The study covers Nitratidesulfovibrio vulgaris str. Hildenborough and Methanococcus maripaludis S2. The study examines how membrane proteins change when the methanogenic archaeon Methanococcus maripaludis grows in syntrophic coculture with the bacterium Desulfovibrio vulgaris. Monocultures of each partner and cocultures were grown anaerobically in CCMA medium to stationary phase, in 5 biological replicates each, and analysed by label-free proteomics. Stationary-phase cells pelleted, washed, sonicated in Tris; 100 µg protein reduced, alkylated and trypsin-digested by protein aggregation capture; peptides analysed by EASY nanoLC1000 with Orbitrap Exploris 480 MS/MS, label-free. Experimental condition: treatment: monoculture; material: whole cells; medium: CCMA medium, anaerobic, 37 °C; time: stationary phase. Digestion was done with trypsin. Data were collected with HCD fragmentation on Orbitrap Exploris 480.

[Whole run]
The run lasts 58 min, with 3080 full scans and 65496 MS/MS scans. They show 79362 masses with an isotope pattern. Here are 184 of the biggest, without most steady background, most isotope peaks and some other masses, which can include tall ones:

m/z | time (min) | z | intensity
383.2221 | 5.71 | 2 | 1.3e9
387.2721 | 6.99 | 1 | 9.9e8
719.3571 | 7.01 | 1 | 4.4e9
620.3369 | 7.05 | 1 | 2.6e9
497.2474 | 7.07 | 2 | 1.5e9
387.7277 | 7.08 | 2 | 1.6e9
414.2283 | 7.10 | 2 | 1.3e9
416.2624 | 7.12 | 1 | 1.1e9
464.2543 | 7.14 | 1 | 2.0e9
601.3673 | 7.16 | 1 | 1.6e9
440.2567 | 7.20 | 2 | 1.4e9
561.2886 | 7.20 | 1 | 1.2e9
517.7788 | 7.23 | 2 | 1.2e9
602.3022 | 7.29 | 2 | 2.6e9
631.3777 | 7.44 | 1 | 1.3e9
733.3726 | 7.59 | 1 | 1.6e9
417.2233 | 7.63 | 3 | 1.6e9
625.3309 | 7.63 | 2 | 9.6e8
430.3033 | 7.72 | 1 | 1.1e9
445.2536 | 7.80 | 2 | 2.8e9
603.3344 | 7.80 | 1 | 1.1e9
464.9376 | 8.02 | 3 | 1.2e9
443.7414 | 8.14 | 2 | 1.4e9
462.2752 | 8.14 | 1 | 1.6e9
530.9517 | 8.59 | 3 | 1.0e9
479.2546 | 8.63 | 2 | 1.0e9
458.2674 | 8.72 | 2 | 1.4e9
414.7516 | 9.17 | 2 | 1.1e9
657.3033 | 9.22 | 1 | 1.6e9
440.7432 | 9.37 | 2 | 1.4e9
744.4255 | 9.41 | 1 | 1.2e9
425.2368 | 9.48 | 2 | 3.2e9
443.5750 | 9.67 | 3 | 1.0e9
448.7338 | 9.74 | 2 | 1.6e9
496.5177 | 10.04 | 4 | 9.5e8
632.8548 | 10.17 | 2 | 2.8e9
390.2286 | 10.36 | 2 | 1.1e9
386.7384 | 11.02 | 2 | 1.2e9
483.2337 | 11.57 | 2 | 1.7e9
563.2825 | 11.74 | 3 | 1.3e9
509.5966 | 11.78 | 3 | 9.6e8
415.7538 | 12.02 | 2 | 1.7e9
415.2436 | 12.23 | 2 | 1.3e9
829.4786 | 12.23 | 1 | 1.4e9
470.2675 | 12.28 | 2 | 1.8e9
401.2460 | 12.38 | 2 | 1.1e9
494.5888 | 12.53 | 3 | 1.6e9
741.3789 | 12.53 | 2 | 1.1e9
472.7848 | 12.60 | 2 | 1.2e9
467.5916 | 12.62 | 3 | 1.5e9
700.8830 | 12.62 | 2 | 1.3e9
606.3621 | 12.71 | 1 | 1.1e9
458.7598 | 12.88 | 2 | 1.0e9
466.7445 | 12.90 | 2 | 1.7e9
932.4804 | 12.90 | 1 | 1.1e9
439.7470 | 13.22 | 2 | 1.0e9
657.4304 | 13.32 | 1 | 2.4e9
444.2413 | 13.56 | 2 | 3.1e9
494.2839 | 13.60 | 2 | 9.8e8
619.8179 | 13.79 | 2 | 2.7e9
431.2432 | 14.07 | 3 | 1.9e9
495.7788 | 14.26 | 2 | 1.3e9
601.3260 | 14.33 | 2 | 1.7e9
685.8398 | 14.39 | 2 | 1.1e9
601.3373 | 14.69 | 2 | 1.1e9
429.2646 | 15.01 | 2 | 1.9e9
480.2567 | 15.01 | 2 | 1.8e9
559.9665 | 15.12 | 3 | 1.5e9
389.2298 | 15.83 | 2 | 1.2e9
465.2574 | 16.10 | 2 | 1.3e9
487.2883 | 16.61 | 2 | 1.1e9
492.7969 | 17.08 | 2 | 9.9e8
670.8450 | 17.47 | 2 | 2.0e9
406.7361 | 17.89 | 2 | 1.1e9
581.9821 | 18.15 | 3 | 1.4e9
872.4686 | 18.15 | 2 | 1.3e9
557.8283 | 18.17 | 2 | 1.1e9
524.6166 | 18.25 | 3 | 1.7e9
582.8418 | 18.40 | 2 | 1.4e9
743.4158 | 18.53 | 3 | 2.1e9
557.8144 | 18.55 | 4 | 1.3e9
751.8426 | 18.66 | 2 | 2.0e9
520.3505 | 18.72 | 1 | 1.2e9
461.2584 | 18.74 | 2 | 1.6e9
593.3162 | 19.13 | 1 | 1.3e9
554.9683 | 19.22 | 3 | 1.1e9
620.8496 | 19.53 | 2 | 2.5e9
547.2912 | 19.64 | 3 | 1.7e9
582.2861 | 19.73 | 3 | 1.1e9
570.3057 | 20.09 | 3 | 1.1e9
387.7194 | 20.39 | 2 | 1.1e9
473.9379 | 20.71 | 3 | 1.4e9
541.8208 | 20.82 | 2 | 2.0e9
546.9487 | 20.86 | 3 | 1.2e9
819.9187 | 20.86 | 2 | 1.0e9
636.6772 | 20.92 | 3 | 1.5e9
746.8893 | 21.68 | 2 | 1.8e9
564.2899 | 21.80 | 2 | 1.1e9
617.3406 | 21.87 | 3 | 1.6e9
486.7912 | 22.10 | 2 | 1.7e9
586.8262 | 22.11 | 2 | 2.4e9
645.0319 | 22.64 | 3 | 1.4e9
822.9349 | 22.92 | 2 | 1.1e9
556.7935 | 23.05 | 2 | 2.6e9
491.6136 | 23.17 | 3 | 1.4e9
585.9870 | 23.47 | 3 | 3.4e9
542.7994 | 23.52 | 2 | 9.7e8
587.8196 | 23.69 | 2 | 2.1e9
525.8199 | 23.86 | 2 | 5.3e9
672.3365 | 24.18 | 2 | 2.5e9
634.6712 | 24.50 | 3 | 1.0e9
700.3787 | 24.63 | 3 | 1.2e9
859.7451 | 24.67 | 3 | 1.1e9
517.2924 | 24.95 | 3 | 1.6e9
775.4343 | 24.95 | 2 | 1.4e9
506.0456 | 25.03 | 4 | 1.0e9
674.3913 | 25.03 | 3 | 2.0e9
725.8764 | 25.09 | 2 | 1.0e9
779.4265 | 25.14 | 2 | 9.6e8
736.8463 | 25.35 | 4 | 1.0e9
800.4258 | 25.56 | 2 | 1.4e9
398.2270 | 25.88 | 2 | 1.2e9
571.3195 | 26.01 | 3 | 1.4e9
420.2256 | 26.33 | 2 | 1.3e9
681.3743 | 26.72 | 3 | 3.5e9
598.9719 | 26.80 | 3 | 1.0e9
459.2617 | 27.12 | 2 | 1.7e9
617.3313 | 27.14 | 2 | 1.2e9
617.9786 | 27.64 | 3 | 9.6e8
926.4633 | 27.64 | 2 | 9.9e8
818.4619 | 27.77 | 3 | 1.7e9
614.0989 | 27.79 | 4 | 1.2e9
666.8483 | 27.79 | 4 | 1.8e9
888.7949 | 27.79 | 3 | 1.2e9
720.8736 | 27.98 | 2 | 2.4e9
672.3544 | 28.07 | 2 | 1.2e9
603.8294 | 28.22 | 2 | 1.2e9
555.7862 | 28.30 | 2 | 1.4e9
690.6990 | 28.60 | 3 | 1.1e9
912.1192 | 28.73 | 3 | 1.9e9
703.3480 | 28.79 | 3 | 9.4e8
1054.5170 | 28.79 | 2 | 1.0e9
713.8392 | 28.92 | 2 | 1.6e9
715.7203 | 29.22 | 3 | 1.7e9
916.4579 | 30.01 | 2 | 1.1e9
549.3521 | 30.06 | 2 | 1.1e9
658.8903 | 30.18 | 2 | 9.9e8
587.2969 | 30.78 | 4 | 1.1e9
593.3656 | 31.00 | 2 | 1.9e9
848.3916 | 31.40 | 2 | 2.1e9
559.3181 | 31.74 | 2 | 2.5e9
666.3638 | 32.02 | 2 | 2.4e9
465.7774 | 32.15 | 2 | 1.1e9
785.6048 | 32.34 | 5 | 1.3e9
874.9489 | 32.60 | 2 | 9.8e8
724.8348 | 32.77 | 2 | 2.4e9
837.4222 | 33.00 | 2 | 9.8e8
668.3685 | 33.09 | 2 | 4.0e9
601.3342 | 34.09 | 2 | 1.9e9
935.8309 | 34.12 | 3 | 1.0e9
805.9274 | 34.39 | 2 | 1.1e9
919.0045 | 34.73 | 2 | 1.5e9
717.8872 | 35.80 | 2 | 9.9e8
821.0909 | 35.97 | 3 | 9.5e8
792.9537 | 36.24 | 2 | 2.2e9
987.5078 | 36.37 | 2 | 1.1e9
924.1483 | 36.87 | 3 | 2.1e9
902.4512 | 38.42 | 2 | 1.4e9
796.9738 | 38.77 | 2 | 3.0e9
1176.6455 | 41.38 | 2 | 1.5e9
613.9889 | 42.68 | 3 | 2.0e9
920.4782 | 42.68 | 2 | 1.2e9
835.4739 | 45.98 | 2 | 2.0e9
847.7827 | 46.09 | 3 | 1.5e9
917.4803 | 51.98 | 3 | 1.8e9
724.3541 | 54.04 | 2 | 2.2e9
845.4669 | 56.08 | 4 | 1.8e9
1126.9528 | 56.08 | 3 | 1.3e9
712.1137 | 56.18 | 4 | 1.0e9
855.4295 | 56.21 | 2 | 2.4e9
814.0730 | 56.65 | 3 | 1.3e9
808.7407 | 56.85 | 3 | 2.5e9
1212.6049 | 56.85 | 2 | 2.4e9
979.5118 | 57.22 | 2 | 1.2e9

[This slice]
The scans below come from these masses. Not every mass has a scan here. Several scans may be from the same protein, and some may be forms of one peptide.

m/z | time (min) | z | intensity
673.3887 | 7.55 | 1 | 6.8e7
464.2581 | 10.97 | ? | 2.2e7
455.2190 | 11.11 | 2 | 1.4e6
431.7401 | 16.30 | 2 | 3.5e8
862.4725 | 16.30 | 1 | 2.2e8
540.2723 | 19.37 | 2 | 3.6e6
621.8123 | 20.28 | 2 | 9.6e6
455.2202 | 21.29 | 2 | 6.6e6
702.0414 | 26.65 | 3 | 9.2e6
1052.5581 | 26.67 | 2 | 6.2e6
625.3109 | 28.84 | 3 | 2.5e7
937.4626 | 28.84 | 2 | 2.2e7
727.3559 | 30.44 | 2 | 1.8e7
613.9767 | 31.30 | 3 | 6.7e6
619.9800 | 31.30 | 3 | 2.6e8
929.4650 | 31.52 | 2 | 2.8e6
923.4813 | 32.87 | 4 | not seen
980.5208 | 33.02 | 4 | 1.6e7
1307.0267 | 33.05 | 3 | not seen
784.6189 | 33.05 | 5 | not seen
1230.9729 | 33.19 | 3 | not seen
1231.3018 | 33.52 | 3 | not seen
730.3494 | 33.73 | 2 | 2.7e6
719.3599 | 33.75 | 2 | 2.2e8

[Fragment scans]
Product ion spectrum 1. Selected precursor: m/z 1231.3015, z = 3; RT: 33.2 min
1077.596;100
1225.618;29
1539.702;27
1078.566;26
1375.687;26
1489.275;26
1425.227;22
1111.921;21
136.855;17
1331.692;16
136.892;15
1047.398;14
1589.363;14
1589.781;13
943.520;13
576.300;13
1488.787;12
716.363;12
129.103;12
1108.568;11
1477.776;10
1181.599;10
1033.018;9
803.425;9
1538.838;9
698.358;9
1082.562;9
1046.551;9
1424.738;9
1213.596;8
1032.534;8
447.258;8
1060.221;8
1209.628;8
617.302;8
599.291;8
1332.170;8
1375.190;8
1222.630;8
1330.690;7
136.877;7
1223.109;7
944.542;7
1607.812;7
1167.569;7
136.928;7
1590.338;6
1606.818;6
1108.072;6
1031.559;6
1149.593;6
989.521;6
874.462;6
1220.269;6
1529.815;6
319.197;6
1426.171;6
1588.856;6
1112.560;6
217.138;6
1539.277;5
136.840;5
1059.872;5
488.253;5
What it could be:
#1 IMDGVTVKVSGEDVVVSGANKEFVGQTAANIEQATK (confidence 90%)
Labelled peaks: [(129.10, "y1-H2O"), (217.14, "a2"), (319.20, "y3"), (447.26, "y4"), (576.30, "y5"), (599.29, "b6-H2O"), (617.30, "b6"), (698.36, "b7-H2O"), (716.36, "b7"), (803.43, "y7"), (874.46, "y8"), (943.52, "b9"), (1032.53, "y20^2"), (1046.55, "y10"), (1108.07, "b22^2"), (1108.57, "b22^2 iso1"), (1181.60, "b23^2"), (1213.60, "y12-H2O"), (1222.63, "b24-NH3^2"), (1225.62, "precursor-NH3^3"), (1330.69, "y13"), (1331.69, "y26^2"), (1375.19, "y27^2"), (1424.74, "y28^2"), (1477.78, "y14"), (1488.79, "y29^2"), (1529.82, "b15"), (1588.86, "y31^2"), (1589.36, "y31^2 iso1"), (1589.78, "y15-NH3"), (1606.82, "y15"), (1607.81, "y15 iso1")]

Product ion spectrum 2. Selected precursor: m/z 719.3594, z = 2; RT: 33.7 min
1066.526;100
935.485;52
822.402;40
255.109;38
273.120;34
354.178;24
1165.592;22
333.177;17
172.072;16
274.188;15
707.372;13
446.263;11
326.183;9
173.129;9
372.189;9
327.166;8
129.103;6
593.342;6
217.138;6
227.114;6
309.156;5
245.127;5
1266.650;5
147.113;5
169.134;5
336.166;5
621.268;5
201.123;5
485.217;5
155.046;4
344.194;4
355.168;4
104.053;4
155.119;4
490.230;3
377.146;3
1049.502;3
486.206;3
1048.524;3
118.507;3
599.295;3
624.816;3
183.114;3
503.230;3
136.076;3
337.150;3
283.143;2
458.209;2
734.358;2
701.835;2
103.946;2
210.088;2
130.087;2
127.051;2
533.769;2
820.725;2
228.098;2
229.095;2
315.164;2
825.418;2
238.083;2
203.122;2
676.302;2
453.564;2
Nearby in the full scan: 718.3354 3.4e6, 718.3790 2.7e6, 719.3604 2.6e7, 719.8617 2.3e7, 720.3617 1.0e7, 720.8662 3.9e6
What it could be:
#1 GNTVMIDNFLGEK (confidence 99%)
Labelled peaks: [(104.05, "imm M"), (129.10, "y1-H2O"), (130.09, "y1-NH3"), (147.11, "y1"), (155.05, "b2-NH3"), (172.07, "b2"), (173.13, "int TV-CO"), (183.11, "int TV-H2O"), (201.12, "int TV"), (245.13, "a3"), (255.11, "b3-H2O"), (273.12, "b3"), (315.16, "y3-H2O"), (333.18, "y3"), (344.19, "a4"), (354.18, "b4-H2O"), (372.19, "b4"), (377.15, "int DNF"), (446.26, "y4"), (485.22, "b5-H2O"), (486.21, "b5-NH3"), (490.23, "int IDNF"), (503.23, "b5"), (533.77, "y9^2"), (624.82, "y11-H2O^2"), (707.37, "y6"), (822.40, "y7"), (935.49, "y8"), (1048.52, "y9-H2O"), (1049.50, "y9-NH3"), (1066.53, "y9"), (1165.59, "y10"), (1266.65, "y11")]

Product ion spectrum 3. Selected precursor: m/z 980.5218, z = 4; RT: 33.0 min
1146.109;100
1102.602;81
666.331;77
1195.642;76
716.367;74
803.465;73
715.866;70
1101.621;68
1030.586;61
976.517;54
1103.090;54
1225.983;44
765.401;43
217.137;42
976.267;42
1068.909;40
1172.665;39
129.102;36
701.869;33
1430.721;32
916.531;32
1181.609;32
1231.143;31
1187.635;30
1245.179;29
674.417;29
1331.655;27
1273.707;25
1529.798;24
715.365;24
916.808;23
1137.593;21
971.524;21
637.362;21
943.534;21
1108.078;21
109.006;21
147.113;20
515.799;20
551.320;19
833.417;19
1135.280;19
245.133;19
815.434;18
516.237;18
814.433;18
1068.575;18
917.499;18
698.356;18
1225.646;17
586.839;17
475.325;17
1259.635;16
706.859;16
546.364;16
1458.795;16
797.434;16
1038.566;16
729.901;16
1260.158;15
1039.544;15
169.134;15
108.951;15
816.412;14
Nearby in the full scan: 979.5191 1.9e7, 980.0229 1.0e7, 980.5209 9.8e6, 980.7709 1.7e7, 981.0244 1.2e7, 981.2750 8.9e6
Against scan 1, the neutral mass is about 227.18 Da heavier. The peaks in common include that scan's b7, b9, b15, b22^2 and b23^2. Shifted by that mass: scan 1's y3 to 546.36 (y5 here), y4 to 674.42 (y6 here), y5 to 803.47 (y7 here), y7 to 1030.59 (y9 here), y8 to 1101.62 (y10 here).
What it could be:
#1 IMDGVTVKVSGEDVVVSGANKEFVGQTAANIEQATKVK (confidence 99%)
Labelled peaks: [(129.10, "y1-H2O"), (147.11, "y1"), (217.14, "a2"), (245.13, "b2"), (475.33, "y4"), (515.80, "y9^2"), (546.36, "y5"), (551.32, "y10^2"), (586.84, "y11^2"), (637.36, "y12^2"), (666.33, "b13^2"), (674.42, "y6"), (698.36, "b7-H2O"), (706.86, "b14-H2O^2"), (715.87, "b14^2"), (716.37, "b7"), (729.90, "y14^2"), (765.40, "b15^2"), (797.43, "y23^3"), (803.47, "y7"), (917.50, "y17^2"), (943.53, "b9"), (976.27, "precursor-NH3^4"), (976.52, "precursor-NH3^4 iso1"), (1030.59, "y9"), (1038.57, "y19^2"), (1039.54, "b31^3"), (1068.58, "y31^3"), (1068.91, "y31^3 iso1"), (1101.62, "y10"), (1102.60, "y21^2"), (1108.08, "b22^2"), (1135.28, "y33^3"), (1137.59, "y22-NH3^2"), (1146.11, "y22^2"), (1172.67, "y11"), (1181.61, "b23^2"), (1195.64, "y23^2"), (1225.65, "y36^3"), (1225.98, "y36^3 iso1"), (1231.14, "b24^2"), (1245.18, "y24^2"), (1273.71, "y12"), (1331.66, "b13"), (1430.72, "b14"), (1458.80, "y14"), (1529.80, "b15")]

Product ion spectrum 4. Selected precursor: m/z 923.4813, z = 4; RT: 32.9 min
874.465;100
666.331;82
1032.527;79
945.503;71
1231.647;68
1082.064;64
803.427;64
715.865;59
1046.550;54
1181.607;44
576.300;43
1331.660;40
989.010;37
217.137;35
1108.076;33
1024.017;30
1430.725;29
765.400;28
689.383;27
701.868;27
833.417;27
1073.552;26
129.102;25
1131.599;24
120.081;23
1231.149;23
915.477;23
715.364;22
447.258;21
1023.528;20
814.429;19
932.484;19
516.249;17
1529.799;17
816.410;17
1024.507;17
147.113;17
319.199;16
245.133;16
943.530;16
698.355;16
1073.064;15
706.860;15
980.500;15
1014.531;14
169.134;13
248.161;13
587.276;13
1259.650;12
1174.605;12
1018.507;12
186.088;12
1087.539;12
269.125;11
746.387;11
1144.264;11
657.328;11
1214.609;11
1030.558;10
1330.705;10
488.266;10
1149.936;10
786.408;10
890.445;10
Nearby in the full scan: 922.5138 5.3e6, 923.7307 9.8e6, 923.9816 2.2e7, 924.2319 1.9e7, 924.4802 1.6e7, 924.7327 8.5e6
What it could be: unassigned

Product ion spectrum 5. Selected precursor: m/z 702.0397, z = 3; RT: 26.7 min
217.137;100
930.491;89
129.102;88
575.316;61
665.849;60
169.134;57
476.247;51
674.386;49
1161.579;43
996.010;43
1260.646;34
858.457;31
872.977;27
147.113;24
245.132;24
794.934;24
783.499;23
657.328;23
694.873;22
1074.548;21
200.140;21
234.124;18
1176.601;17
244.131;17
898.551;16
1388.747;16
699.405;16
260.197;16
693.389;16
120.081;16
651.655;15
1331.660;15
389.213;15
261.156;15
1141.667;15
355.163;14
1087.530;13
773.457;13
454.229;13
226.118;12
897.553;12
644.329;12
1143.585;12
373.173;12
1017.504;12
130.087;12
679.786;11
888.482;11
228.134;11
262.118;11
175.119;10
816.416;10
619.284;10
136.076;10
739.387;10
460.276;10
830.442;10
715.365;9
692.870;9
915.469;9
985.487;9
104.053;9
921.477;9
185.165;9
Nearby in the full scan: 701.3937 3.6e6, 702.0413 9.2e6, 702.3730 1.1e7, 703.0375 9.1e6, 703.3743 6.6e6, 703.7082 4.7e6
Relative to scan 3, the neutral mass is about 1814.96 Da lighter. The peaks in common include that scan's b2, b13 and y1.
What it could be:
#1 IMDGVTVKVSGEDVVVSGANK (confidence 99%)
Labelled peaks: [(104.05, "imm M"), (129.10, "y1-H2O"), (130.09, "y1-NH3"), (147.11, "y1"), (217.14, "a2"), (244.13, "y2-NH3"), (245.13, "b2"), (261.16, "y2"), (373.17, "int DGVT"), (389.21, "y4"), (476.25, "y5"), (575.32, "y6"), (657.33, "b13-H2O^2"), (674.39, "y7"), (694.87, "y14^2"), (773.46, "y8"), (794.93, "y16^2"), (858.46, "b17^2"), (872.98, "y18^2"), (888.48, "y9"), (921.48, "y19-H2O^2"), (930.49, "y19^2"), (996.01, "y20^2"), (1074.55, "y11"), (1161.58, "y12"), (1260.65, "y13"), (1331.66, "b13"), (1388.75, "y14")]

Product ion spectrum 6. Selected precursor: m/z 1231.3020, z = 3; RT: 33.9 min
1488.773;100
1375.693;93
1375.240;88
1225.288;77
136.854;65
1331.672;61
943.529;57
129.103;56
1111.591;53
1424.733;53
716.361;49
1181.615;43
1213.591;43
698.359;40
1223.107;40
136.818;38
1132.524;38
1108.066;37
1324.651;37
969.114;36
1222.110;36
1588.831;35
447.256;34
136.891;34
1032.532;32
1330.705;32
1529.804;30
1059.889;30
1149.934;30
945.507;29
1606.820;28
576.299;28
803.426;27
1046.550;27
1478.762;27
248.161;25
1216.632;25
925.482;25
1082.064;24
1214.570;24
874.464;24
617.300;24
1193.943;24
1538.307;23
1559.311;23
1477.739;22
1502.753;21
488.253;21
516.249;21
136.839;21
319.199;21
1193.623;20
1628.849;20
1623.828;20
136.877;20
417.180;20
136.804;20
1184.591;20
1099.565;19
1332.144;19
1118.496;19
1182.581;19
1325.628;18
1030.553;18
The same precursor as scan 1. The peaks in common include scan 1's y8, y10, y13, y15, y20^2, y28^2, y29^2 and y31^2.
What it could be:
#1 IMDGVTVKVSGEDVVVSGANKEFVGQTAANIEQATK (confidence 99%)
Labelled peaks: [(129.10, "y1-H2O"), (248.16, "y2"), (319.20, "y3"), (417.18, "b4"), (447.26, "y4"), (488.25, "a5"), (516.25, "b5"), (576.30, "y5"), (617.30, "b6"), (698.36, "b7-H2O"), (716.36, "b7"), (803.43, "y7"), (874.46, "y8"), (943.53, "b9"), (945.51, "y9"), (1030.55, "b10"), (1032.53, "y20^2"), (1046.55, "y10"), (1082.06, "y21^2"), (1099.57, "b22-NH3^2"), (1108.07, "b22^2"), (1111.59, "y33^3"), (1149.93, "y34^3"), (1181.62, "b23^2"), (1216.63, "b12"), (1222.11, "b24-H2O^2"), (1225.29, "precursor-H2O^3"), (1330.71, "y13"), (1331.67, "b13"), (1424.73, "y28^2"), (1477.74, "y14"), (1488.77, "y29^2"), (1529.80, "b15"), (1538.31, "y30^2"), (1588.83, "y31^2"), (1606.82, "y15"), (1628.85, "b16")]

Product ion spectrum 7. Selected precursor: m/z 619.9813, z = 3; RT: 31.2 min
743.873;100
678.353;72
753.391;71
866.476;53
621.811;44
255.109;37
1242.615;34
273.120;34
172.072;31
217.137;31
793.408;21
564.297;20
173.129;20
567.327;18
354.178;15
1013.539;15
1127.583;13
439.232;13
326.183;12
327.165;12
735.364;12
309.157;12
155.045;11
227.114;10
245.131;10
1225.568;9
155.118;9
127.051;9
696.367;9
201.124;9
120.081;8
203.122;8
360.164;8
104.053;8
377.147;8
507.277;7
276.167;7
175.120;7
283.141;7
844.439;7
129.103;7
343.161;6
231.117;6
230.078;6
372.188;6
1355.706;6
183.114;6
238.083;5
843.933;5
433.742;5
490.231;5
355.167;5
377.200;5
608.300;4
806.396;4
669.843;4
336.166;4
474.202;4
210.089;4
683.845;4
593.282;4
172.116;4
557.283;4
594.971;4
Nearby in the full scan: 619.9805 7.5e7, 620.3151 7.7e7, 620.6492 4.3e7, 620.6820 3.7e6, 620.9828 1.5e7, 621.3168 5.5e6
Against scan 2, the neutral mass is about 420.22 Da heavier. The peaks in common include that scan's b2, b3 and b4. Moved by the same mass: that scan's y1 to 567.33 (y4 here), y3 to 753.39 (y6 here), y4 to 866.48 (y7 here), y6 to 1127.58 (y9 here), y7 to 1242.62 (y10 here).
What it could be:
#1 GNTVMIDNFLGEKYTR (confidence 99%)
Labelled peaks: [(104.05, "imm M"), (120.08, "imm F"), (155.05, "b2-NH3"), (172.07, "b2"), (173.13, "int TV-CO"), (175.12, "y1"), (183.11, "int TV-H2O"), (201.12, "int TV"), (203.12, "int VM-CO"), (217.14, "int MI-CO"), (230.08, "int DN"), (231.12, "int VM"), (245.13, "int MI"), (255.11, "b3-H2O"), (273.12, "b3"), (276.17, "y2"), (343.16, "int IDN"), (354.18, "b4-H2O"), (372.19, "b4"), (377.15, "int DNF"), (377.20, "y6^2"), (433.74, "y7^2"), (439.23, "y3"), (474.20, "int MIDN"), (490.23, "int IDNF"), (507.28, "y8^2"), (564.30, "y9^2"), (567.33, "y4"), (621.81, "y10^2"), (669.84, "y11-NH3^2"), (678.35, "y11^2"), (696.37, "y5"), (743.87, "y12^2"), (753.39, "y6"), (793.41, "y13^2"), (843.93, "y14^2"), (844.44, "y14^2 iso1"), (866.48, "y7"), (1013.54, "y8"), (1127.58, "y9"), (1242.62, "y10"), (1355.71, "y11")]

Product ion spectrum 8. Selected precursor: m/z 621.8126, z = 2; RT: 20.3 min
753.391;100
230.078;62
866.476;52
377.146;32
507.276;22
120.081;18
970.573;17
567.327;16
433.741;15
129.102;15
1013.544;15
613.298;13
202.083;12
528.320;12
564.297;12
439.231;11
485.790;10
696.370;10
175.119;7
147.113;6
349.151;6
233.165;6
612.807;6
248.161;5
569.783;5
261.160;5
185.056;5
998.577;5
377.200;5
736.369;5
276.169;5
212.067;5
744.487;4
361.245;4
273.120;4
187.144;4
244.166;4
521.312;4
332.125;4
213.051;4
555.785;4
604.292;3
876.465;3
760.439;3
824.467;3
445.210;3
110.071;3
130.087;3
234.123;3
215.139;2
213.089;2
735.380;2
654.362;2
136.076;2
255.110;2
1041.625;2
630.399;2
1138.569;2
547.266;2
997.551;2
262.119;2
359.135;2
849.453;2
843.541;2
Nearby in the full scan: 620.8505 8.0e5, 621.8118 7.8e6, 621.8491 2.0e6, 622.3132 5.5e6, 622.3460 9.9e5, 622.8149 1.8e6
Against scan 7, the neutral mass is about 615.31 Da lighter. Shared peaks include scan 7's y5, y6, y6^2, y7, y7^2, y8, y8^2 and y9^2.
What it could be:
#1 DNFLGEKYTR (confidence 99%)
Labelled peaks: [(120.08, "imm F"), (136.08, "imm Y"), (175.12, "y1"), (202.08, "a2"), (212.07, "b2-H2O"), (213.05, "b2-NH3"), (230.08, "b2"), (233.17, "int FL-CO"), (234.12, "int NF-CO"), (261.16, "int FL"), (262.12, "int NF"), (276.17, "y2"), (349.15, "a3"), (359.14, "b3-H2O"), (377.15, "b3"), (377.20, "y6^2"), (433.74, "y7^2"), (439.23, "y3"), (507.28, "y8^2"), (555.79, "y9-NH3^2"), (564.30, "y9^2"), (567.33, "y4"), (612.81, "precursor-H2O^2"), (613.30, "precursor-NH3^2"), (696.37, "y5"), (735.38, "y6-H2O"), (736.37, "y6-NH3"), (753.39, "y6"), (849.45, "y7-NH3"), (866.48, "y7"), (1013.54, "y8")]

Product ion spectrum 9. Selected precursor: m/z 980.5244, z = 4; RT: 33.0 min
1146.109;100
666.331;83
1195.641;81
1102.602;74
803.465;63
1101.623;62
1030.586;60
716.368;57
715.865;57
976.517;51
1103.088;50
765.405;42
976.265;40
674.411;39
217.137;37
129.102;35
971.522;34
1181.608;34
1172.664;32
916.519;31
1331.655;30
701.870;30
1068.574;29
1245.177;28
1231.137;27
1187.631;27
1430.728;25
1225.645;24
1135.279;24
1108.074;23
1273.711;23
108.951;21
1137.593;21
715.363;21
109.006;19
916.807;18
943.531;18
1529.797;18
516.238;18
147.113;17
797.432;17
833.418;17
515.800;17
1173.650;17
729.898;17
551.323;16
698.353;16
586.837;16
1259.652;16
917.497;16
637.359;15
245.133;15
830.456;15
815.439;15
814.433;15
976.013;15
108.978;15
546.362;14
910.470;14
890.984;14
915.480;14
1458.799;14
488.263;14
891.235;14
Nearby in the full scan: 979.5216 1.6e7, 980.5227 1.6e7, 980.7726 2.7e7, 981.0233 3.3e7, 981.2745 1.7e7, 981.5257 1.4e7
The same precursor as scan 3 and at about the same time. Recurring here: that scan's y21^2, y22^2, y23^2, y23^3, y24^2, y31^3, y33^3 and y36^3.
What it could be:
#1 IMDGVTVKVSGEDVVVSGANKEFVGQTAANIEQATKVK (confidence 99%)
Labelled peaks: [(129.10, "y1-H2O"), (147.11, "y1"), (217.14, "a2"), (245.13, "b2"), (515.80, "y9^2"), (546.36, "y5"), (551.32, "y10^2"), (586.84, "y11^2"), (637.36, "y12^2"), (666.33, "b13^2"), (698.35, "b7-H2O"), (715.87, "b14^2"), (716.37, "b7"), (729.90, "y14^2"), (765.41, "b15^2"), (797.43, "y23^3"), (803.47, "y7"), (830.46, "y24^3"), (917.50, "y17^2"), (943.53, "b9"), (976.01, "precursor-H2O^4"), (976.27, "precursor-NH3^4"), (976.52, "precursor-NH3^4 iso1"), (1030.59, "y9"), (1068.57, "y31^3"), (1101.62, "y10"), (1102.60, "y21^2"), (1108.07, "b22^2"), (1135.28, "y33^3"), (1137.59, "y22-NH3^2"), (1146.11, "y22^2"), (1172.66, "y11"), (1181.61, "b23^2"), (1195.64, "y23^2"), (1225.65, "y36^3"), (1231.14, "b24^2"), (1245.18, "y24^2"), (1259.65, "b25^2"), (1273.71, "y12"), (1331.66, "b13"), (1430.73, "b14"), (1458.80, "y14"), (1529.80, "b15")]

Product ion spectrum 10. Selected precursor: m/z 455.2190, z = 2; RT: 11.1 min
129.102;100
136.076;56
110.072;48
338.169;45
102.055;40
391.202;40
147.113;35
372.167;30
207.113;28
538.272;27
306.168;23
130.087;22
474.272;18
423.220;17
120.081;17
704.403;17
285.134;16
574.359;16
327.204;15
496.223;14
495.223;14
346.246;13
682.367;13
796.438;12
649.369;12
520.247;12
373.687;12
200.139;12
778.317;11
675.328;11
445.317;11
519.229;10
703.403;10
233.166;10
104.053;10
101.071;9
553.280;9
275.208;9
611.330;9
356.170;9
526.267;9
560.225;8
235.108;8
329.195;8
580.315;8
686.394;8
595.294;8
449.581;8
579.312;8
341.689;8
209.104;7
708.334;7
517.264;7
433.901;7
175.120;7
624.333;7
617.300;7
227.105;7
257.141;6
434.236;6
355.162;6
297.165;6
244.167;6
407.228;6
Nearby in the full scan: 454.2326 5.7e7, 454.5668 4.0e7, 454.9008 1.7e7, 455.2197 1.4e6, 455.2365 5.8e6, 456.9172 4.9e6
What it could be:
#1 YAHFPM(ox)K (confidence 99%)
Labelled peaks: [(104.05, "imm M"), (110.07, "imm H"), (120.08, "imm F"), (129.10, "y1-H2O"), (130.09, "y1-NH3"), (136.08, "imm Y"), (147.11, "y1"), (207.11, "a2"), (235.11, "b2"), (306.17, "y5-CH4SO^2"), (327.20, "y3-CH4SO"), (338.17, "y5^2"), (341.69, "y6-CH4SO^2"), (356.17, "int AHF"), (372.17, "b3"), (373.69, "y6^2"), (391.20, "y3"), (423.22, "precursor-CH4SO^2"), (474.27, "y4-CH4SO"), (538.27, "y4"), (611.33, "y5-CH4SO"), (675.33, "y5"), (682.37, "y6-CH4SO")]
Probable co-eluting peptide: M(ox)GPEQVEEVAKK/3 at m/z 454.23, with y2 275.21, y3 346.25, y4 445.32, y5 574.36, y6 703.40

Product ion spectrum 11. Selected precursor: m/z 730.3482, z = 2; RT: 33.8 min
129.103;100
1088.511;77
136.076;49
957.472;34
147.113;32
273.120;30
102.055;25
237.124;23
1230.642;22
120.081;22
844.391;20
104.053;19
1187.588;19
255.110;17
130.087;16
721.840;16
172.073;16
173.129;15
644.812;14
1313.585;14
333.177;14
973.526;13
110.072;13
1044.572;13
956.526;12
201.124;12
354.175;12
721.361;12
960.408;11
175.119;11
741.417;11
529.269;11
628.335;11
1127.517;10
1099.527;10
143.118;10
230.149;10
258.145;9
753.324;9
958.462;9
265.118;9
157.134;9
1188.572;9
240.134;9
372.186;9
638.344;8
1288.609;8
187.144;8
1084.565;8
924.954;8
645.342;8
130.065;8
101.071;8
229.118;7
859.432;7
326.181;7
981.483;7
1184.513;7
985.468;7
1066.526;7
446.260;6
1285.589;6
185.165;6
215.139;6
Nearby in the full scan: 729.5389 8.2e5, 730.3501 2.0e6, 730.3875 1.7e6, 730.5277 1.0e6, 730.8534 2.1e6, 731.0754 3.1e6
Compared with scan 2, this peptide measures about 21.98 Da heavier. Recurring here: that scan's b2, b3, b4, y1, y3 and y4. Shifted by that mass: scan 2's y7 to 844.39, y8 to 957.47, y9 to 1088.51, y10 to 1187.59, y11 to 1288.61.
What it could be:
#1 GNTVMIDNFLGEK, carrying a sodium ion in place of a proton (+21.982 Da) at an undetermined site (confidence 90%)
Labelled peaks: [(102.06, "imm E"), (104.05, "imm M"), (120.08, "imm F"), (129.10, "y1-H2O"), (130.09, "y1-NH3"), (147.11, "y1"), (172.07, "b2"), (173.13, "int TV-CO"), (201.12, "int TV"), (255.11, "b3-H2O"), (258.15, "y2-H2O"), (273.12, "b3"), (333.18, "y3"), (354.18, "b4-H2O"), (372.19, "b4"), (446.26, "y4"), (644.81, "y11^2"), (721.84, "precursor-NH3^2"), (753.32, "b7"), (844.39, "y7"), (957.47, "y8"), (1088.51, "y9"), (1099.53, "a10"), (1127.52, "b10"), (1187.59, "y10"), (1285.59, "a12"), (1288.61, "y11"), (1313.59, "b12")]

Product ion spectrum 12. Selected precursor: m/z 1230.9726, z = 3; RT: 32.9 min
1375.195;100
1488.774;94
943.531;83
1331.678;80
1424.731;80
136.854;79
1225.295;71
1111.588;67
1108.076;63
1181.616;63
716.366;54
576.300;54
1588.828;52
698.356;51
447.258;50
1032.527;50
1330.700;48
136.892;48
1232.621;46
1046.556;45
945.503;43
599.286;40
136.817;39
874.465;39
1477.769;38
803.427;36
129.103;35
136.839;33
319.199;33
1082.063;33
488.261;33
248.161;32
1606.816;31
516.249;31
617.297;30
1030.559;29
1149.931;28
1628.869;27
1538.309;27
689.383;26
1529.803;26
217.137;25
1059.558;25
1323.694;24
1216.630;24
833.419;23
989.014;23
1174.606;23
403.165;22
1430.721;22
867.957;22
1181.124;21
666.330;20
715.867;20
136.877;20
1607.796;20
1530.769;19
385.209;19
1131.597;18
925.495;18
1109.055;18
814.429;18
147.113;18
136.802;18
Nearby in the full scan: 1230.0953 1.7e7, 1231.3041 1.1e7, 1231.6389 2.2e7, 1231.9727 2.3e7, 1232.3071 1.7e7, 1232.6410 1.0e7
What it could be: unknown

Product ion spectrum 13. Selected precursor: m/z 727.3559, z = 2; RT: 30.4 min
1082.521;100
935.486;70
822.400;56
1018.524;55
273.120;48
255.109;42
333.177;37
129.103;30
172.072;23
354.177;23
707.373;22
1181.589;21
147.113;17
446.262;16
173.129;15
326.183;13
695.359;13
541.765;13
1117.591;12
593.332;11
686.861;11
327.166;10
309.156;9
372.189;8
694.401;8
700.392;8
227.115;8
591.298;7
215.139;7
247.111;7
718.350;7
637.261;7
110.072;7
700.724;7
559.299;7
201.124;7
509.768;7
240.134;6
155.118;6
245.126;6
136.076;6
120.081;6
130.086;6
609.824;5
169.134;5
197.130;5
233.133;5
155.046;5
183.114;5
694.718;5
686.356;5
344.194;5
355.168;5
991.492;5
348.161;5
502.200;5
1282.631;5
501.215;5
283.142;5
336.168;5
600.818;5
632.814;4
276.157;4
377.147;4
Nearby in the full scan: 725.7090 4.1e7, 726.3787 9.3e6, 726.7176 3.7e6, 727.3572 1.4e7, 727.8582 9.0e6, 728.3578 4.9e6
Compared with scan 2, the neutral mass is about 15.99 Da heavier. Shared peaks include that scan's b3, b4, y1, y3, y4, y6, y7 and y8. Shifted by that mass, divided by the ion's charge: scan 2's y9 to 1082.52, y9^2 to 541.77, y10 to 1181.59, y11 to 1282.63.
What it could be:
#1 GNTVM(ox)IDNFLGEK (confidence 99%)
Labelled peaks: [(120.08, "imm F"), (129.10, "y1-H2O"), (130.09, "y1-NH3"), (147.11, "y1"), (155.05, "b2-NH3"), (172.07, "b2"), (173.13, "int TV-CO"), (183.11, "int TV-H2O"), (201.12, "int TV"), (245.13, "a3"), (247.11, "int VM(ox)"), (255.11, "b3-H2O"), (273.12, "b3"), (276.16, "y2"), (333.18, "y3"), (344.19, "a4"), (348.16, "int TVM(ox)"), (354.18, "b4-H2O"), (372.19, "b4"), (377.15, "int DNF"), (446.26, "y4"), (501.22, "b5-H2O"), (502.20, "b5-NH3"), (509.77, "y9-CH4SO^2"), (541.77, "y9^2"), (559.30, "y10-CH4SO^2"), (591.30, "y10^2"), (593.33, "y5"), (632.81, "y11-H2O^2"), (695.36, "precursor-CH4SO^2"), (707.37, "y6"), (718.35, "precursor-H2O^2"), (822.40, "y7"), (935.49, "y8"), (1018.52, "y9-CH4SO"), (1082.52, "y9"), (1117.59, "y10-CH4SO"), (1181.59, "y10"), (1282.63, "y11")]

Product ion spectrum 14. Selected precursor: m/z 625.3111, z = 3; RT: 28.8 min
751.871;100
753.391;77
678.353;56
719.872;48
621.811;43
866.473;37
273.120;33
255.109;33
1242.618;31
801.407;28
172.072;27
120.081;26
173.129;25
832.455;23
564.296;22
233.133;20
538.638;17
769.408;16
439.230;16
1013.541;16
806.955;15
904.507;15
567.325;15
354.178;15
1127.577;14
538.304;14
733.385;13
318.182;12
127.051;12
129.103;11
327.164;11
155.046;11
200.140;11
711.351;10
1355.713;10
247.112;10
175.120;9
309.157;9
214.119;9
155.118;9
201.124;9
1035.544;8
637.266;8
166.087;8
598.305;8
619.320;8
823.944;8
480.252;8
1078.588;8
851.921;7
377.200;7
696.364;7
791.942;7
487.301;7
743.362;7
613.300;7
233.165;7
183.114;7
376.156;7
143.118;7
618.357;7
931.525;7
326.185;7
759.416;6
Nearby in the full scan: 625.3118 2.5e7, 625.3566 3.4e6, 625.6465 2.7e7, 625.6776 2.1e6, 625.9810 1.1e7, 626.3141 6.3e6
Against scan 7, this peptide measures about 15.99 Da heavier. Recurring here: scan 7's y7, y8, y9, y9^2, y10, y10^2, y11 and y11^2. Moved by the same mass, divided by the ion's charge: scan 7's y12^2 to 751.87, y13^2 to 801.41, y14^2 to 851.92.
What it could be:
#1 GNTVM(ox)IDNFLGEKYTR (confidence 99%)
Labelled peaks: [(120.08, "imm F"), (155.05, "b2-NH3"), (172.07, "b2"), (173.13, "int TV-CO"), (175.12, "y1"), (183.11, "int TV-H2O"), (201.12, "int TV"), (247.11, "int VM(ox)"), (255.11, "b3-H2O"), (273.12, "b3"), (318.18, "int FLG"), (354.18, "b4-H2O"), (376.16, "int M(ox)ID"), (377.20, "y6^2"), (439.23, "y3"), (564.30, "y9^2"), (567.33, "y4"), (613.30, "y10-NH3^2"), (621.81, "y10^2"), (678.35, "y11^2"), (696.36, "y5"), (719.87, "y12-CH4SO^2"), (743.36, "y12-NH3^2"), (751.87, "y12^2"), (753.39, "y6"), (769.41, "y13-CH4SO^2"), (801.41, "y13^2"), (851.92, "y14^2"), (866.47, "y7"), (1013.54, "y8"), (1127.58, "y9"), (1242.62, "y10"), (1355.71, "y11")]

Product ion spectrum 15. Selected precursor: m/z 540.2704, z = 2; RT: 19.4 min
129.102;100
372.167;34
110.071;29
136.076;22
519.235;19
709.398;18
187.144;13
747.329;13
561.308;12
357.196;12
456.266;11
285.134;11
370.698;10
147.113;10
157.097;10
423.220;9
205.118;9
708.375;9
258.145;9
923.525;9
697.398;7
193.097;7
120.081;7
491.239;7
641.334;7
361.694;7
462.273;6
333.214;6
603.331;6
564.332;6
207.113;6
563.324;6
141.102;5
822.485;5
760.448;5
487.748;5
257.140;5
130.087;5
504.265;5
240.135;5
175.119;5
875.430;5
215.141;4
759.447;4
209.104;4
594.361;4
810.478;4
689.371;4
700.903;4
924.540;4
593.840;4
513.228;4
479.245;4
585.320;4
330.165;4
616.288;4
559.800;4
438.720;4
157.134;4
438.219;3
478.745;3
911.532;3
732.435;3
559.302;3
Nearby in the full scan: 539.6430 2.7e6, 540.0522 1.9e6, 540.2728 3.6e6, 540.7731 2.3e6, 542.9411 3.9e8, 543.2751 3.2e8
Against scan 10, this peptide measures about 170.10 Da heavier. Recurring here: scan 10's b3. Shifted by that mass, divided by the ion's charge: scan 10's y3 to 561.31 (y5 here), y4 to 708.38 (y6 here), y5^2 to 423.22 (y7^2 here).
What it could be:
#1 YAHFPMKVS (confidence 99%)
Labelled peaks: [(110.07, "imm H"), (120.08, "imm F"), (136.08, "imm Y"), (205.12, "y2"), (207.11, "a2"), (333.21, "y3"), (357.20, "int PMK"), (372.17, "b3"), (423.22, "y7^2"), (438.22, "b7^2"), (438.72, "b7^2 iso1"), (456.27, "int PMKV"), (478.75, "b8-H2O^2"), (479.25, "b8-H2O^2 iso1"), (487.75, "b8^2"), (491.24, "a4"), (504.27, "int FPMK"), (513.23, "int HFPM"), (519.24, "b4"), (561.31, "y5"), (616.29, "b5"), (708.38, "y6"), (747.33, "b6"), (875.43, "b7")]

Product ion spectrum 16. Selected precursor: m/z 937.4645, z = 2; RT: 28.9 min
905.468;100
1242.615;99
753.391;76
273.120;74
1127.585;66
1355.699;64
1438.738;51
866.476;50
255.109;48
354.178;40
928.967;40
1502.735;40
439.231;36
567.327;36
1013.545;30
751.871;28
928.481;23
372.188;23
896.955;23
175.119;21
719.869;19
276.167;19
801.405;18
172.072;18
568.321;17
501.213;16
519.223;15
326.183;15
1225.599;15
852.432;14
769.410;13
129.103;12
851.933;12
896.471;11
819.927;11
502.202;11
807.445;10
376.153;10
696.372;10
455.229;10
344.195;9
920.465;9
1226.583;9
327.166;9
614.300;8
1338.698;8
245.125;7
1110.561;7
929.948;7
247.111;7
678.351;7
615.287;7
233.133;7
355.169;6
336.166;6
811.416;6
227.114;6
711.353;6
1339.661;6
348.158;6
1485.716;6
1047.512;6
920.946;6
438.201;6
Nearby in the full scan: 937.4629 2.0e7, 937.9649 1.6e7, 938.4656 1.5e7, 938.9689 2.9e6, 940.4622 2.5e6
Same neutral mass as scan 14, in a different charge state and at about the same time. Recurring here: that scan's y8, y9, y10, y11, y11^2, y12^2, y13^2 and y14^2.
What it could be:
#1 GNTVM(ox)IDNFLGEKYTR (confidence 99%)
Labelled peaks: [(172.07, "b2"), (175.12, "y1"), (245.13, "a3"), (247.11, "int VM(ox)"), (255.11, "b3-H2O"), (273.12, "b3"), (276.17, "y2"), (344.20, "a4"), (348.16, "int TVM(ox)"), (354.18, "b4-H2O"), (372.19, "b4"), (376.15, "int M(ox)ID"), (439.23, "y3"), (455.23, "b5-CH4SO"), (501.21, "b5-H2O"), (502.20, "b5-NH3"), (519.22, "b5"), (567.33, "y4"), (614.30, "b6-H2O"), (615.29, "b6-NH3"), (678.35, "y11^2"), (696.37, "y5"), (719.87, "y12-CH4SO^2"), (751.87, "y12^2"), (753.39, "y6"), (769.41, "y13-CH4SO^2"), (801.41, "y13^2"), (819.93, "y14-CH4SO^2"), (851.93, "y14^2"), (852.43, "y14^2 iso1"), (866.48, "y7"), (905.47, "precursor-CH4SO^2"), (1013.55, "y8"), (1110.56, "y9-NH3"), (1127.59, "y9"), (1225.60, "y10-NH3"), (1242.62, "y10"), (1355.70, "y11"), (1438.74, "y12-CH4SO"), (1485.72, "y12-NH3"), (1502.74, "y12")]

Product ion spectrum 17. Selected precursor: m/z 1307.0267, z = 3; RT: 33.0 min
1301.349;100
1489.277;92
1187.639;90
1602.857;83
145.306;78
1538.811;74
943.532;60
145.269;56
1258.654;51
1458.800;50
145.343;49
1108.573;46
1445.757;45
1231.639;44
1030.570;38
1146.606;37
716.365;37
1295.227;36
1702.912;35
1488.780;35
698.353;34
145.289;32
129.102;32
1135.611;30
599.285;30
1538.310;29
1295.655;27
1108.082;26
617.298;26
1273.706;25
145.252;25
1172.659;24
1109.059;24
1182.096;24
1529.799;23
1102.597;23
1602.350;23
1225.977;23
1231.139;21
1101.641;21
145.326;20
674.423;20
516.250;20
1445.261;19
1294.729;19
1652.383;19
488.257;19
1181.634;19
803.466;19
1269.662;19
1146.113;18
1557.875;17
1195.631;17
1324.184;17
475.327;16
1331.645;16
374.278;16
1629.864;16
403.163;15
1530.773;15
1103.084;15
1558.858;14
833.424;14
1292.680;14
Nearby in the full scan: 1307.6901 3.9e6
Same neutral mass as scan 3, at another charge and at about the same time. Recurring here: scan 3's y7, y10, y11, y12, y14, y21^2, y22^2 and y23^2.
What it could be:
#1 IMDGVTVKVSGEDVVVSGANKEFVGQTAANIEQATKVK (confidence 99%)
Labelled peaks: [(129.10, "y1-H2O"), (374.28, "y3"), (475.33, "y4"), (488.26, "a5"), (516.25, "b5"), (599.29, "b6-H2O"), (617.30, "b6"), (674.42, "y6"), (698.35, "b7-H2O"), (716.37, "b7"), (803.47, "y7"), (943.53, "b9"), (1030.57, "b10"), (1101.64, "y10"), (1102.60, "y21^2"), (1108.08, "b22^2"), (1146.11, "y22^2"), (1146.61, "y22^2 iso1"), (1172.66, "y11"), (1195.63, "y23^2"), (1231.14, "b24^2"), (1231.64, "b24^2 iso1"), (1273.71, "y12"), (1294.73, "y25^2"), (1295.23, "y25^2 iso1"), (1301.35, "precursor-NH3^3"), (1331.65, "b13"), (1445.26, "b29^2"), (1445.76, "b29^2 iso1"), (1458.80, "y14"), (1488.78, "y29^2"), (1489.28, "y29^2 iso1"), (1529.80, "b15"), (1538.31, "y30^2"), (1538.81, "y30^2 iso1"), (1557.88, "y15"), (1602.35, "y31^2"), (1602.86, "y31^2 iso1")]

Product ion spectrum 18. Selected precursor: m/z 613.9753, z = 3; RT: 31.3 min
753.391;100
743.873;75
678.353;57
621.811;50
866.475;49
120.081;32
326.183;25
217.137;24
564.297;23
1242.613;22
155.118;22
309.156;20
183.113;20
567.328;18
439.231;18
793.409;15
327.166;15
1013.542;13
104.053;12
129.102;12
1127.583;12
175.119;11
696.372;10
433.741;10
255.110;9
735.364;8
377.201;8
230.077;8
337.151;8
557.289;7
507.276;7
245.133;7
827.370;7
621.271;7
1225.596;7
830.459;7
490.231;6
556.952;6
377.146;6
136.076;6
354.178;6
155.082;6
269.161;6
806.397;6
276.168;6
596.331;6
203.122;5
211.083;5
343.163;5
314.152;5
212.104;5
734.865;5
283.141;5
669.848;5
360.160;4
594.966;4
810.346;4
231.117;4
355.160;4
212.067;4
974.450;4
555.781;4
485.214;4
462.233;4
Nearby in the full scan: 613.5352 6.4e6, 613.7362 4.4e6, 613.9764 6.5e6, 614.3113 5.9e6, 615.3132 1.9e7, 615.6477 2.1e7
Against scan 7, the neutral mass is about 18.02 Da lighter. Recurring here: that scan's y8^2, y9, y9^2, y10, y10^2, y11^2, y12^2 and y13^2. Moved by the same mass: scan 7's b3 to 255.11, b4 to 354.18.
What it could be:
#1 GNT(-h2o)VMIDNFLGEKYTR (confidence 85%)
Labelled peaks: [(104.05, "imm M"), (120.08, "imm F"), (136.08, "imm Y"), (155.12, "int T(-h2o)V-CO"), (175.12, "y1"), (183.11, "int T(-h2o)V"), (203.12, "int VM-CO"), (217.14, "int MI-CO"), (230.08, "int DN"), (231.12, "int VM"), (245.13, "int MI"), (255.11, "b3"), (276.17, "y2"), (314.15, "int T(-h2o)VM"), (326.18, "a4"), (337.15, "b4-NH3"), (343.16, "int IDN"), (354.18, "b4"), (360.16, "int MID"), (377.15, "int DNF"), (377.20, "y6^2"), (433.74, "y7^2"), (439.23, "y3"), (485.21, "b5"), (490.23, "int IDNF"), (507.28, "y8^2"), (555.78, "y9-NH3^2"), (556.95, "y14^3"), (557.29, "y14^3 iso1"), (564.30, "y9^2"), (567.33, "y4"), (594.97, "y15^3"), (621.81, "y10^2"), (678.35, "y11^2"), (696.37, "y5"), (734.87, "y12-H2O^2"), (743.87, "y12^2"), (753.39, "y6"), (793.41, "y13^2"), (810.35, "b8-NH3"), (827.37, "b8"), (866.48, "y7"), (974.45, "b9"), (1013.54, "y8"), (1127.58, "y9"), (1225.60, "y10-NH3"), (1242.61, "y10")]

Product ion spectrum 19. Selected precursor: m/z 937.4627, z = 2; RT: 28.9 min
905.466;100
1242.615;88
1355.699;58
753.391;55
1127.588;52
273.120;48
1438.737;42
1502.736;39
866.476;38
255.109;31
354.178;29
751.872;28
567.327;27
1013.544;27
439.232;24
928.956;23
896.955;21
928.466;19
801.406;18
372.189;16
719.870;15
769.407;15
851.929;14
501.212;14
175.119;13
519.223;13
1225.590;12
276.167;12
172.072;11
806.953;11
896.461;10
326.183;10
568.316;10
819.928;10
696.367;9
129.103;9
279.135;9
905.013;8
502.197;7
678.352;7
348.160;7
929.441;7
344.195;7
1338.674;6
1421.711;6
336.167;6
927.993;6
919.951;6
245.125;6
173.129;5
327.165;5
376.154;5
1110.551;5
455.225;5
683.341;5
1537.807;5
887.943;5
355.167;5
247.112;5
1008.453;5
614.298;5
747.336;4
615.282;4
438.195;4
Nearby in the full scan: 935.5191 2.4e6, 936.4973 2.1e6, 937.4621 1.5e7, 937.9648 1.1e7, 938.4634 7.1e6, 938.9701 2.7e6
Same neutral mass as scan 14, at another charge and at about the same time. Shared peaks include that scan's y8, y9, y10, y11, y11^2, y12^2, y13^2 and y14^2.
What it could be:
#1 GNTVM(ox)IDNFLGEKYTR (confidence 99%)
Labelled peaks: [(172.07, "b2"), (175.12, "y1"), (245.13, "a3"), (247.11, "int VM(ox)"), (255.11, "b3-H2O"), (273.12, "b3"), (276.17, "y2"), (344.20, "a4"), (348.16, "int TVM(ox)"), (354.18, "b4-H2O"), (372.19, "b4"), (376.15, "int M(ox)ID"), (439.23, "y3"), (455.23, "b5-CH4SO"), (501.21, "b5-H2O"), (502.20, "b5-NH3"), (519.22, "b5"), (567.33, "y4"), (614.30, "b6-H2O"), (615.28, "b6-NH3"), (678.35, "y11^2"), (683.34, "b7-CH4SO"), (696.37, "y5"), (719.87, "y12-CH4SO^2"), (747.34, "b7"), (751.87, "y12^2"), (753.39, "y6"), (769.41, "y13-CH4SO^2"), (801.41, "y13^2"), (819.93, "y14-CH4SO^2"), (851.93, "y14^2"), (866.48, "y7"), (905.47, "precursor-CH4SO^2"), (928.96, "precursor-NH3^2"), (1008.45, "b9"), (1013.54, "y8"), (1127.59, "y9"), (1225.59, "y10-NH3"), (1242.62, "y10"), (1338.67, "y11-NH3"), (1355.70, "y11"), (1438.74, "y12-CH4SO"), (1502.74, "y12"), (1537.81, "y13-CH4SO")]

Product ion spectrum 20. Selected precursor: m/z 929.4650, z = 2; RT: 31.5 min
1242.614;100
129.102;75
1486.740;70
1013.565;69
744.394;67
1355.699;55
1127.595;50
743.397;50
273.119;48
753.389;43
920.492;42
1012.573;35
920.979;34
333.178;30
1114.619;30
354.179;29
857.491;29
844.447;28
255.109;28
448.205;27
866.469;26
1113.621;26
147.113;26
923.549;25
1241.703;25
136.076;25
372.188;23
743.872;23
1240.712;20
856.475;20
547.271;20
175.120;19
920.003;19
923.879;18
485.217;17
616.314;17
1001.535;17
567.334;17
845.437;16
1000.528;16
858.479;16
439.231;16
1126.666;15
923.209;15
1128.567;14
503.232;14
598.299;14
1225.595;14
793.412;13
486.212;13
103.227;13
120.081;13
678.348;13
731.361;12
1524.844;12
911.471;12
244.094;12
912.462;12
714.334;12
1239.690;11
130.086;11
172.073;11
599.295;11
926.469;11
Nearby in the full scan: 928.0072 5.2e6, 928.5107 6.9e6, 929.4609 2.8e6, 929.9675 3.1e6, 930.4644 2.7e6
The same neutral mass as scan 7, in a different charge state and at about the same time. The peaks in common include that scan's y6, y7, y9, y10, y11, y11^2, y12^2 and y13^2.
What it could be:
#1 GNTVMIDNFLGEKYTR (confidence 99%)
Labelled peaks: [(120.08, "imm F"), (136.08, "imm Y"), (172.07, "b2"), (175.12, "y1"), (255.11, "b3-H2O"), (273.12, "b3"), (354.18, "b4-H2O"), (372.19, "b4"), (439.23, "y3"), (485.22, "b5-H2O"), (503.23, "b5"), (567.33, "y4"), (598.30, "b6-H2O"), (599.30, "b6-NH3"), (616.31, "b6"), (678.35, "y11^2"), (743.87, "y12^2"), (753.39, "y6"), (793.41, "y13^2"), (866.47, "y7"), (1127.60, "y9"), (1225.60, "y10-NH3"), (1242.61, "y10"), (1355.70, "y11"), (1486.74, "y12")]
Probable co-eluting peptide: KMNELNIGVLPVVDGEK/2 at m/z 928.01, with y1 147.11, y3 333.18, y4 448.21, y5 547.27, y7 743.40, y8 856.48, y10 1012.57, y12 1239.69

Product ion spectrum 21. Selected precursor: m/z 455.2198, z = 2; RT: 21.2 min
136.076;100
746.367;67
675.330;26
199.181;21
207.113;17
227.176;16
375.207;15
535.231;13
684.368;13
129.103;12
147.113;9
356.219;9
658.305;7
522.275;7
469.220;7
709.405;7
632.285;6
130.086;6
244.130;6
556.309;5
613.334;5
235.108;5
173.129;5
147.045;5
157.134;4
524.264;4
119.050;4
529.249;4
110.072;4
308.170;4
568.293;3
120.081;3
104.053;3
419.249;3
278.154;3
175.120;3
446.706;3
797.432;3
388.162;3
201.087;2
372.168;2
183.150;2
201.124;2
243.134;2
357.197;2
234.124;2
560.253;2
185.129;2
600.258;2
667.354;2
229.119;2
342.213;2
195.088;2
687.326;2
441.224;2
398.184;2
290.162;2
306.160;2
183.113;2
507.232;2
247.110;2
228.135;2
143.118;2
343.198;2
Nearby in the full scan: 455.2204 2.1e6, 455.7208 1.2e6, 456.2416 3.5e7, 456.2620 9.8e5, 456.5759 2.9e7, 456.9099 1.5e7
The same precursor as scan 10, but 10 min later. A modification may sit on another residue here, which would move the fragments between the two sites. Shared peaks include that scan's b2, y1 and y5.
What it could be:
#1 YAH(ox)FPMK (confidence 90%)
Labelled peaks: [(104.05, "imm M"), (110.07, "imm H"), (120.08, "imm F"), (129.10, "y1-H2O"), (130.09, "y1-NH3"), (136.08, "imm Y"), (147.11, "y1"), (207.11, "a2"), (235.11, "b2"), (278.15, "y2"), (357.20, "y3-H2O"), (372.17, "int AH(ox)F"), (375.21, "y3"), (388.16, "b3"), (398.18, "int H(ox)FP"), (446.71, "precursor-NH3^2"), (469.22, "int AH(ox)FP"), (507.23, "a4"), (522.28, "y4"), (535.23, "b4"), (632.29, "b5"), (658.31, "y5-NH3"), (675.33, "y5"), (746.37, "y6")]

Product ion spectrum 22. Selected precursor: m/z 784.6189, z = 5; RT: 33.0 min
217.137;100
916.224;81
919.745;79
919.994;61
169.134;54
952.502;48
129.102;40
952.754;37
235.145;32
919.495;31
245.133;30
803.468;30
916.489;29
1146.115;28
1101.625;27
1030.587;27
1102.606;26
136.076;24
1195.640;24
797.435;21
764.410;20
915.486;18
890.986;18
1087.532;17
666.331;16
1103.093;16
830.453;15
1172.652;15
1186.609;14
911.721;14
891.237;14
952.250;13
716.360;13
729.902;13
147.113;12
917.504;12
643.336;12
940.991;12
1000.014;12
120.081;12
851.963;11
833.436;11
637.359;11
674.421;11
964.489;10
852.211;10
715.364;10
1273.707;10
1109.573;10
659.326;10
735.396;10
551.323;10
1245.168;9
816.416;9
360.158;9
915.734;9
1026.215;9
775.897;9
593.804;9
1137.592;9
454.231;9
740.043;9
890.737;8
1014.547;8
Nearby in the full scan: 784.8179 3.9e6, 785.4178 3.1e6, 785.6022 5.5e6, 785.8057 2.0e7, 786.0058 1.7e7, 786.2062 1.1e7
The same neutral mass as scan 3, in a different charge state and at about the same time. The peaks in common include scan 3's y12^2, y14^2, y17^2, y21^2, y22^2, y23^2, y23^3 and y24^2.
What it could be:
#1 IMDGVTVKVSGEDVVVSGANKEFVGQTAANIEQATKVK (confidence 90%)
Labelled peaks: [(120.08, "imm F"), (129.10, "y1-H2O"), (147.11, "y1"), (217.14, "a2"), (245.13, "b2"), (360.16, "b3"), (551.32, "y10^2"), (637.36, "y12^2"), (666.33, "b13^2"), (674.42, "y6"), (716.36, "b7"), (729.90, "y14^2"), (735.40, "y21^3"), (764.41, "y22^3"), (797.44, "y23^3"), (803.47, "y7"), (830.45, "y24^3"), (917.50, "y17^2"), (1030.59, "y9"), (1101.63, "y10"), (1102.61, "y21^2"), (1137.59, "y22-NH3^2"), (1146.12, "y22^2"), (1172.65, "y11"), (1186.61, "y23-H2O^2"), (1195.64, "y23^2"), (1245.17, "y24^2"), (1273.71, "y12")]

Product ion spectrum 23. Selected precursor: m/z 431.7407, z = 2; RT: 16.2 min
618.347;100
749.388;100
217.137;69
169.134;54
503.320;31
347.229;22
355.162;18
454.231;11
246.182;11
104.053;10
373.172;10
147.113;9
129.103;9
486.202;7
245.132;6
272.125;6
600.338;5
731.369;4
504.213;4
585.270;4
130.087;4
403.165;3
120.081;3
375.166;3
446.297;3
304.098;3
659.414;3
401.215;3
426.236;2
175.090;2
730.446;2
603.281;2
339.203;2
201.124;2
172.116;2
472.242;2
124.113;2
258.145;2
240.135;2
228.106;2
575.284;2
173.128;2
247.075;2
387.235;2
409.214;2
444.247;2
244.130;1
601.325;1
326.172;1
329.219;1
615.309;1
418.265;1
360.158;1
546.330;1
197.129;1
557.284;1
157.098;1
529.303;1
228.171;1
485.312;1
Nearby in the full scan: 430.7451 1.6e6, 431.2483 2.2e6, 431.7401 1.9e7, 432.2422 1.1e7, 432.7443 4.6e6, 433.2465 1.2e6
Relative to scan 22, the neutral mass is about 3056.59 Da lighter. Recurring here: scan 22's b2, b3 and y1.
What it could be:
#1 IMDGVTVK (confidence 99%)
Labelled peaks: [(104.05, "imm M"), (129.10, "y1-H2O"), (130.09, "y1-NH3"), (147.11, "y1"), (157.10, "int GV"), (173.13, "int VT-CO"), (201.12, "int VT"), (217.14, "a2"), (228.17, "y2-H2O"), (240.14, "int GVT-H2O"), (245.13, "b2"), (246.18, "y2"), (247.08, "int MD"), (258.15, "int GVT"), (272.13, "int DGV"), (304.10, "int MDG"), (329.22, "y3-H2O"), (347.23, "y3"), (360.16, "b3"), (373.17, "int DGVT"), (403.17, "int MDGV"), (446.30, "y4"), (485.31, "y5-H2O"), (503.32, "y5"), (600.34, "y6-H2O"), (601.33, "y6-NH3"), (618.35, "y6"), (749.39, "y7")]

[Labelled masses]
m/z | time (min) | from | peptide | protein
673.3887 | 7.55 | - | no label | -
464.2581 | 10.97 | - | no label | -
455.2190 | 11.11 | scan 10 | YAHFPM(ox)K | rpl6
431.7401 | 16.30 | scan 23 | IMDGVTVK | rpl6
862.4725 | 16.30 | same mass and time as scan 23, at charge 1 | IMDGVTVK | rpl6
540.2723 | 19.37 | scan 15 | YAHFPMKVS | rpl6
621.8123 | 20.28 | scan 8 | DNFLGEKYTR | rpl6
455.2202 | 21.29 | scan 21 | YAH(ox)FPMK | rpl6
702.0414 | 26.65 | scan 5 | IMDGVTVKVSGEDVVVSGANK | rpl6
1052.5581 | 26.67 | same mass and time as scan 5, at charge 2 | IMDGVTVKVSGEDVVVSGANK | rpl6
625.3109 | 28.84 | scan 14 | GNTVM(ox)IDNFLGEKYTR | rpl6
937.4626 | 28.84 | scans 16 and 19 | GNTVM(ox)IDNFLGEKYTR | rpl6
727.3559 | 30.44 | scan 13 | GNTVM(ox)IDNFLGEK | rpl6
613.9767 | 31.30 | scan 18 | GNT(-h2o)VMIDNFLGEKYTR | rpl6
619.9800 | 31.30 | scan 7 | GNTVMIDNFLGEKYTR | rpl6
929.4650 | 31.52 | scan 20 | GNTVMIDNFLGEKYTR | rpl6
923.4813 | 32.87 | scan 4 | no label | -
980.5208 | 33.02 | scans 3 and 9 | IMDGVTVKVSGEDVVVSGANKEFVGQTAANIEQATKVK | rpl6
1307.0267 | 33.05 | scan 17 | IMDGVTVKVSGEDVVVSGANKEFVGQTAANIEQATKVK | rpl6
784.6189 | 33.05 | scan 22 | IMDGVTVKVSGEDVVVSGANKEFVGQTAANIEQATKVK | rpl6
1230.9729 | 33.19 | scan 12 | no label | -
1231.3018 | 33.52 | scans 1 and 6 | IMDGVTVKVSGEDVVVSGANKEFVGQTAANIEQATK | rpl6
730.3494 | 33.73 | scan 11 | GNTVMIDNFLGEK with a sodium ion in place of a proton (+21.982 Da) (unlocalised) | rpl6
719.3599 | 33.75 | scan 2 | GNTVMIDNFLGEK | rpl6

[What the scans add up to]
- Scans 1, 2, 3, 5, 6, 7, 8, 9, 10, 11, 13, 14, 15, 16, 17, 18, 19, 20, 21, 22 and 23: 9 peptides of Large ribosomal subunit protein uL6 (rpl6, Q6LXD7). These scans cover residues 94-102, 105-120 and 124-161 of its 182 residues.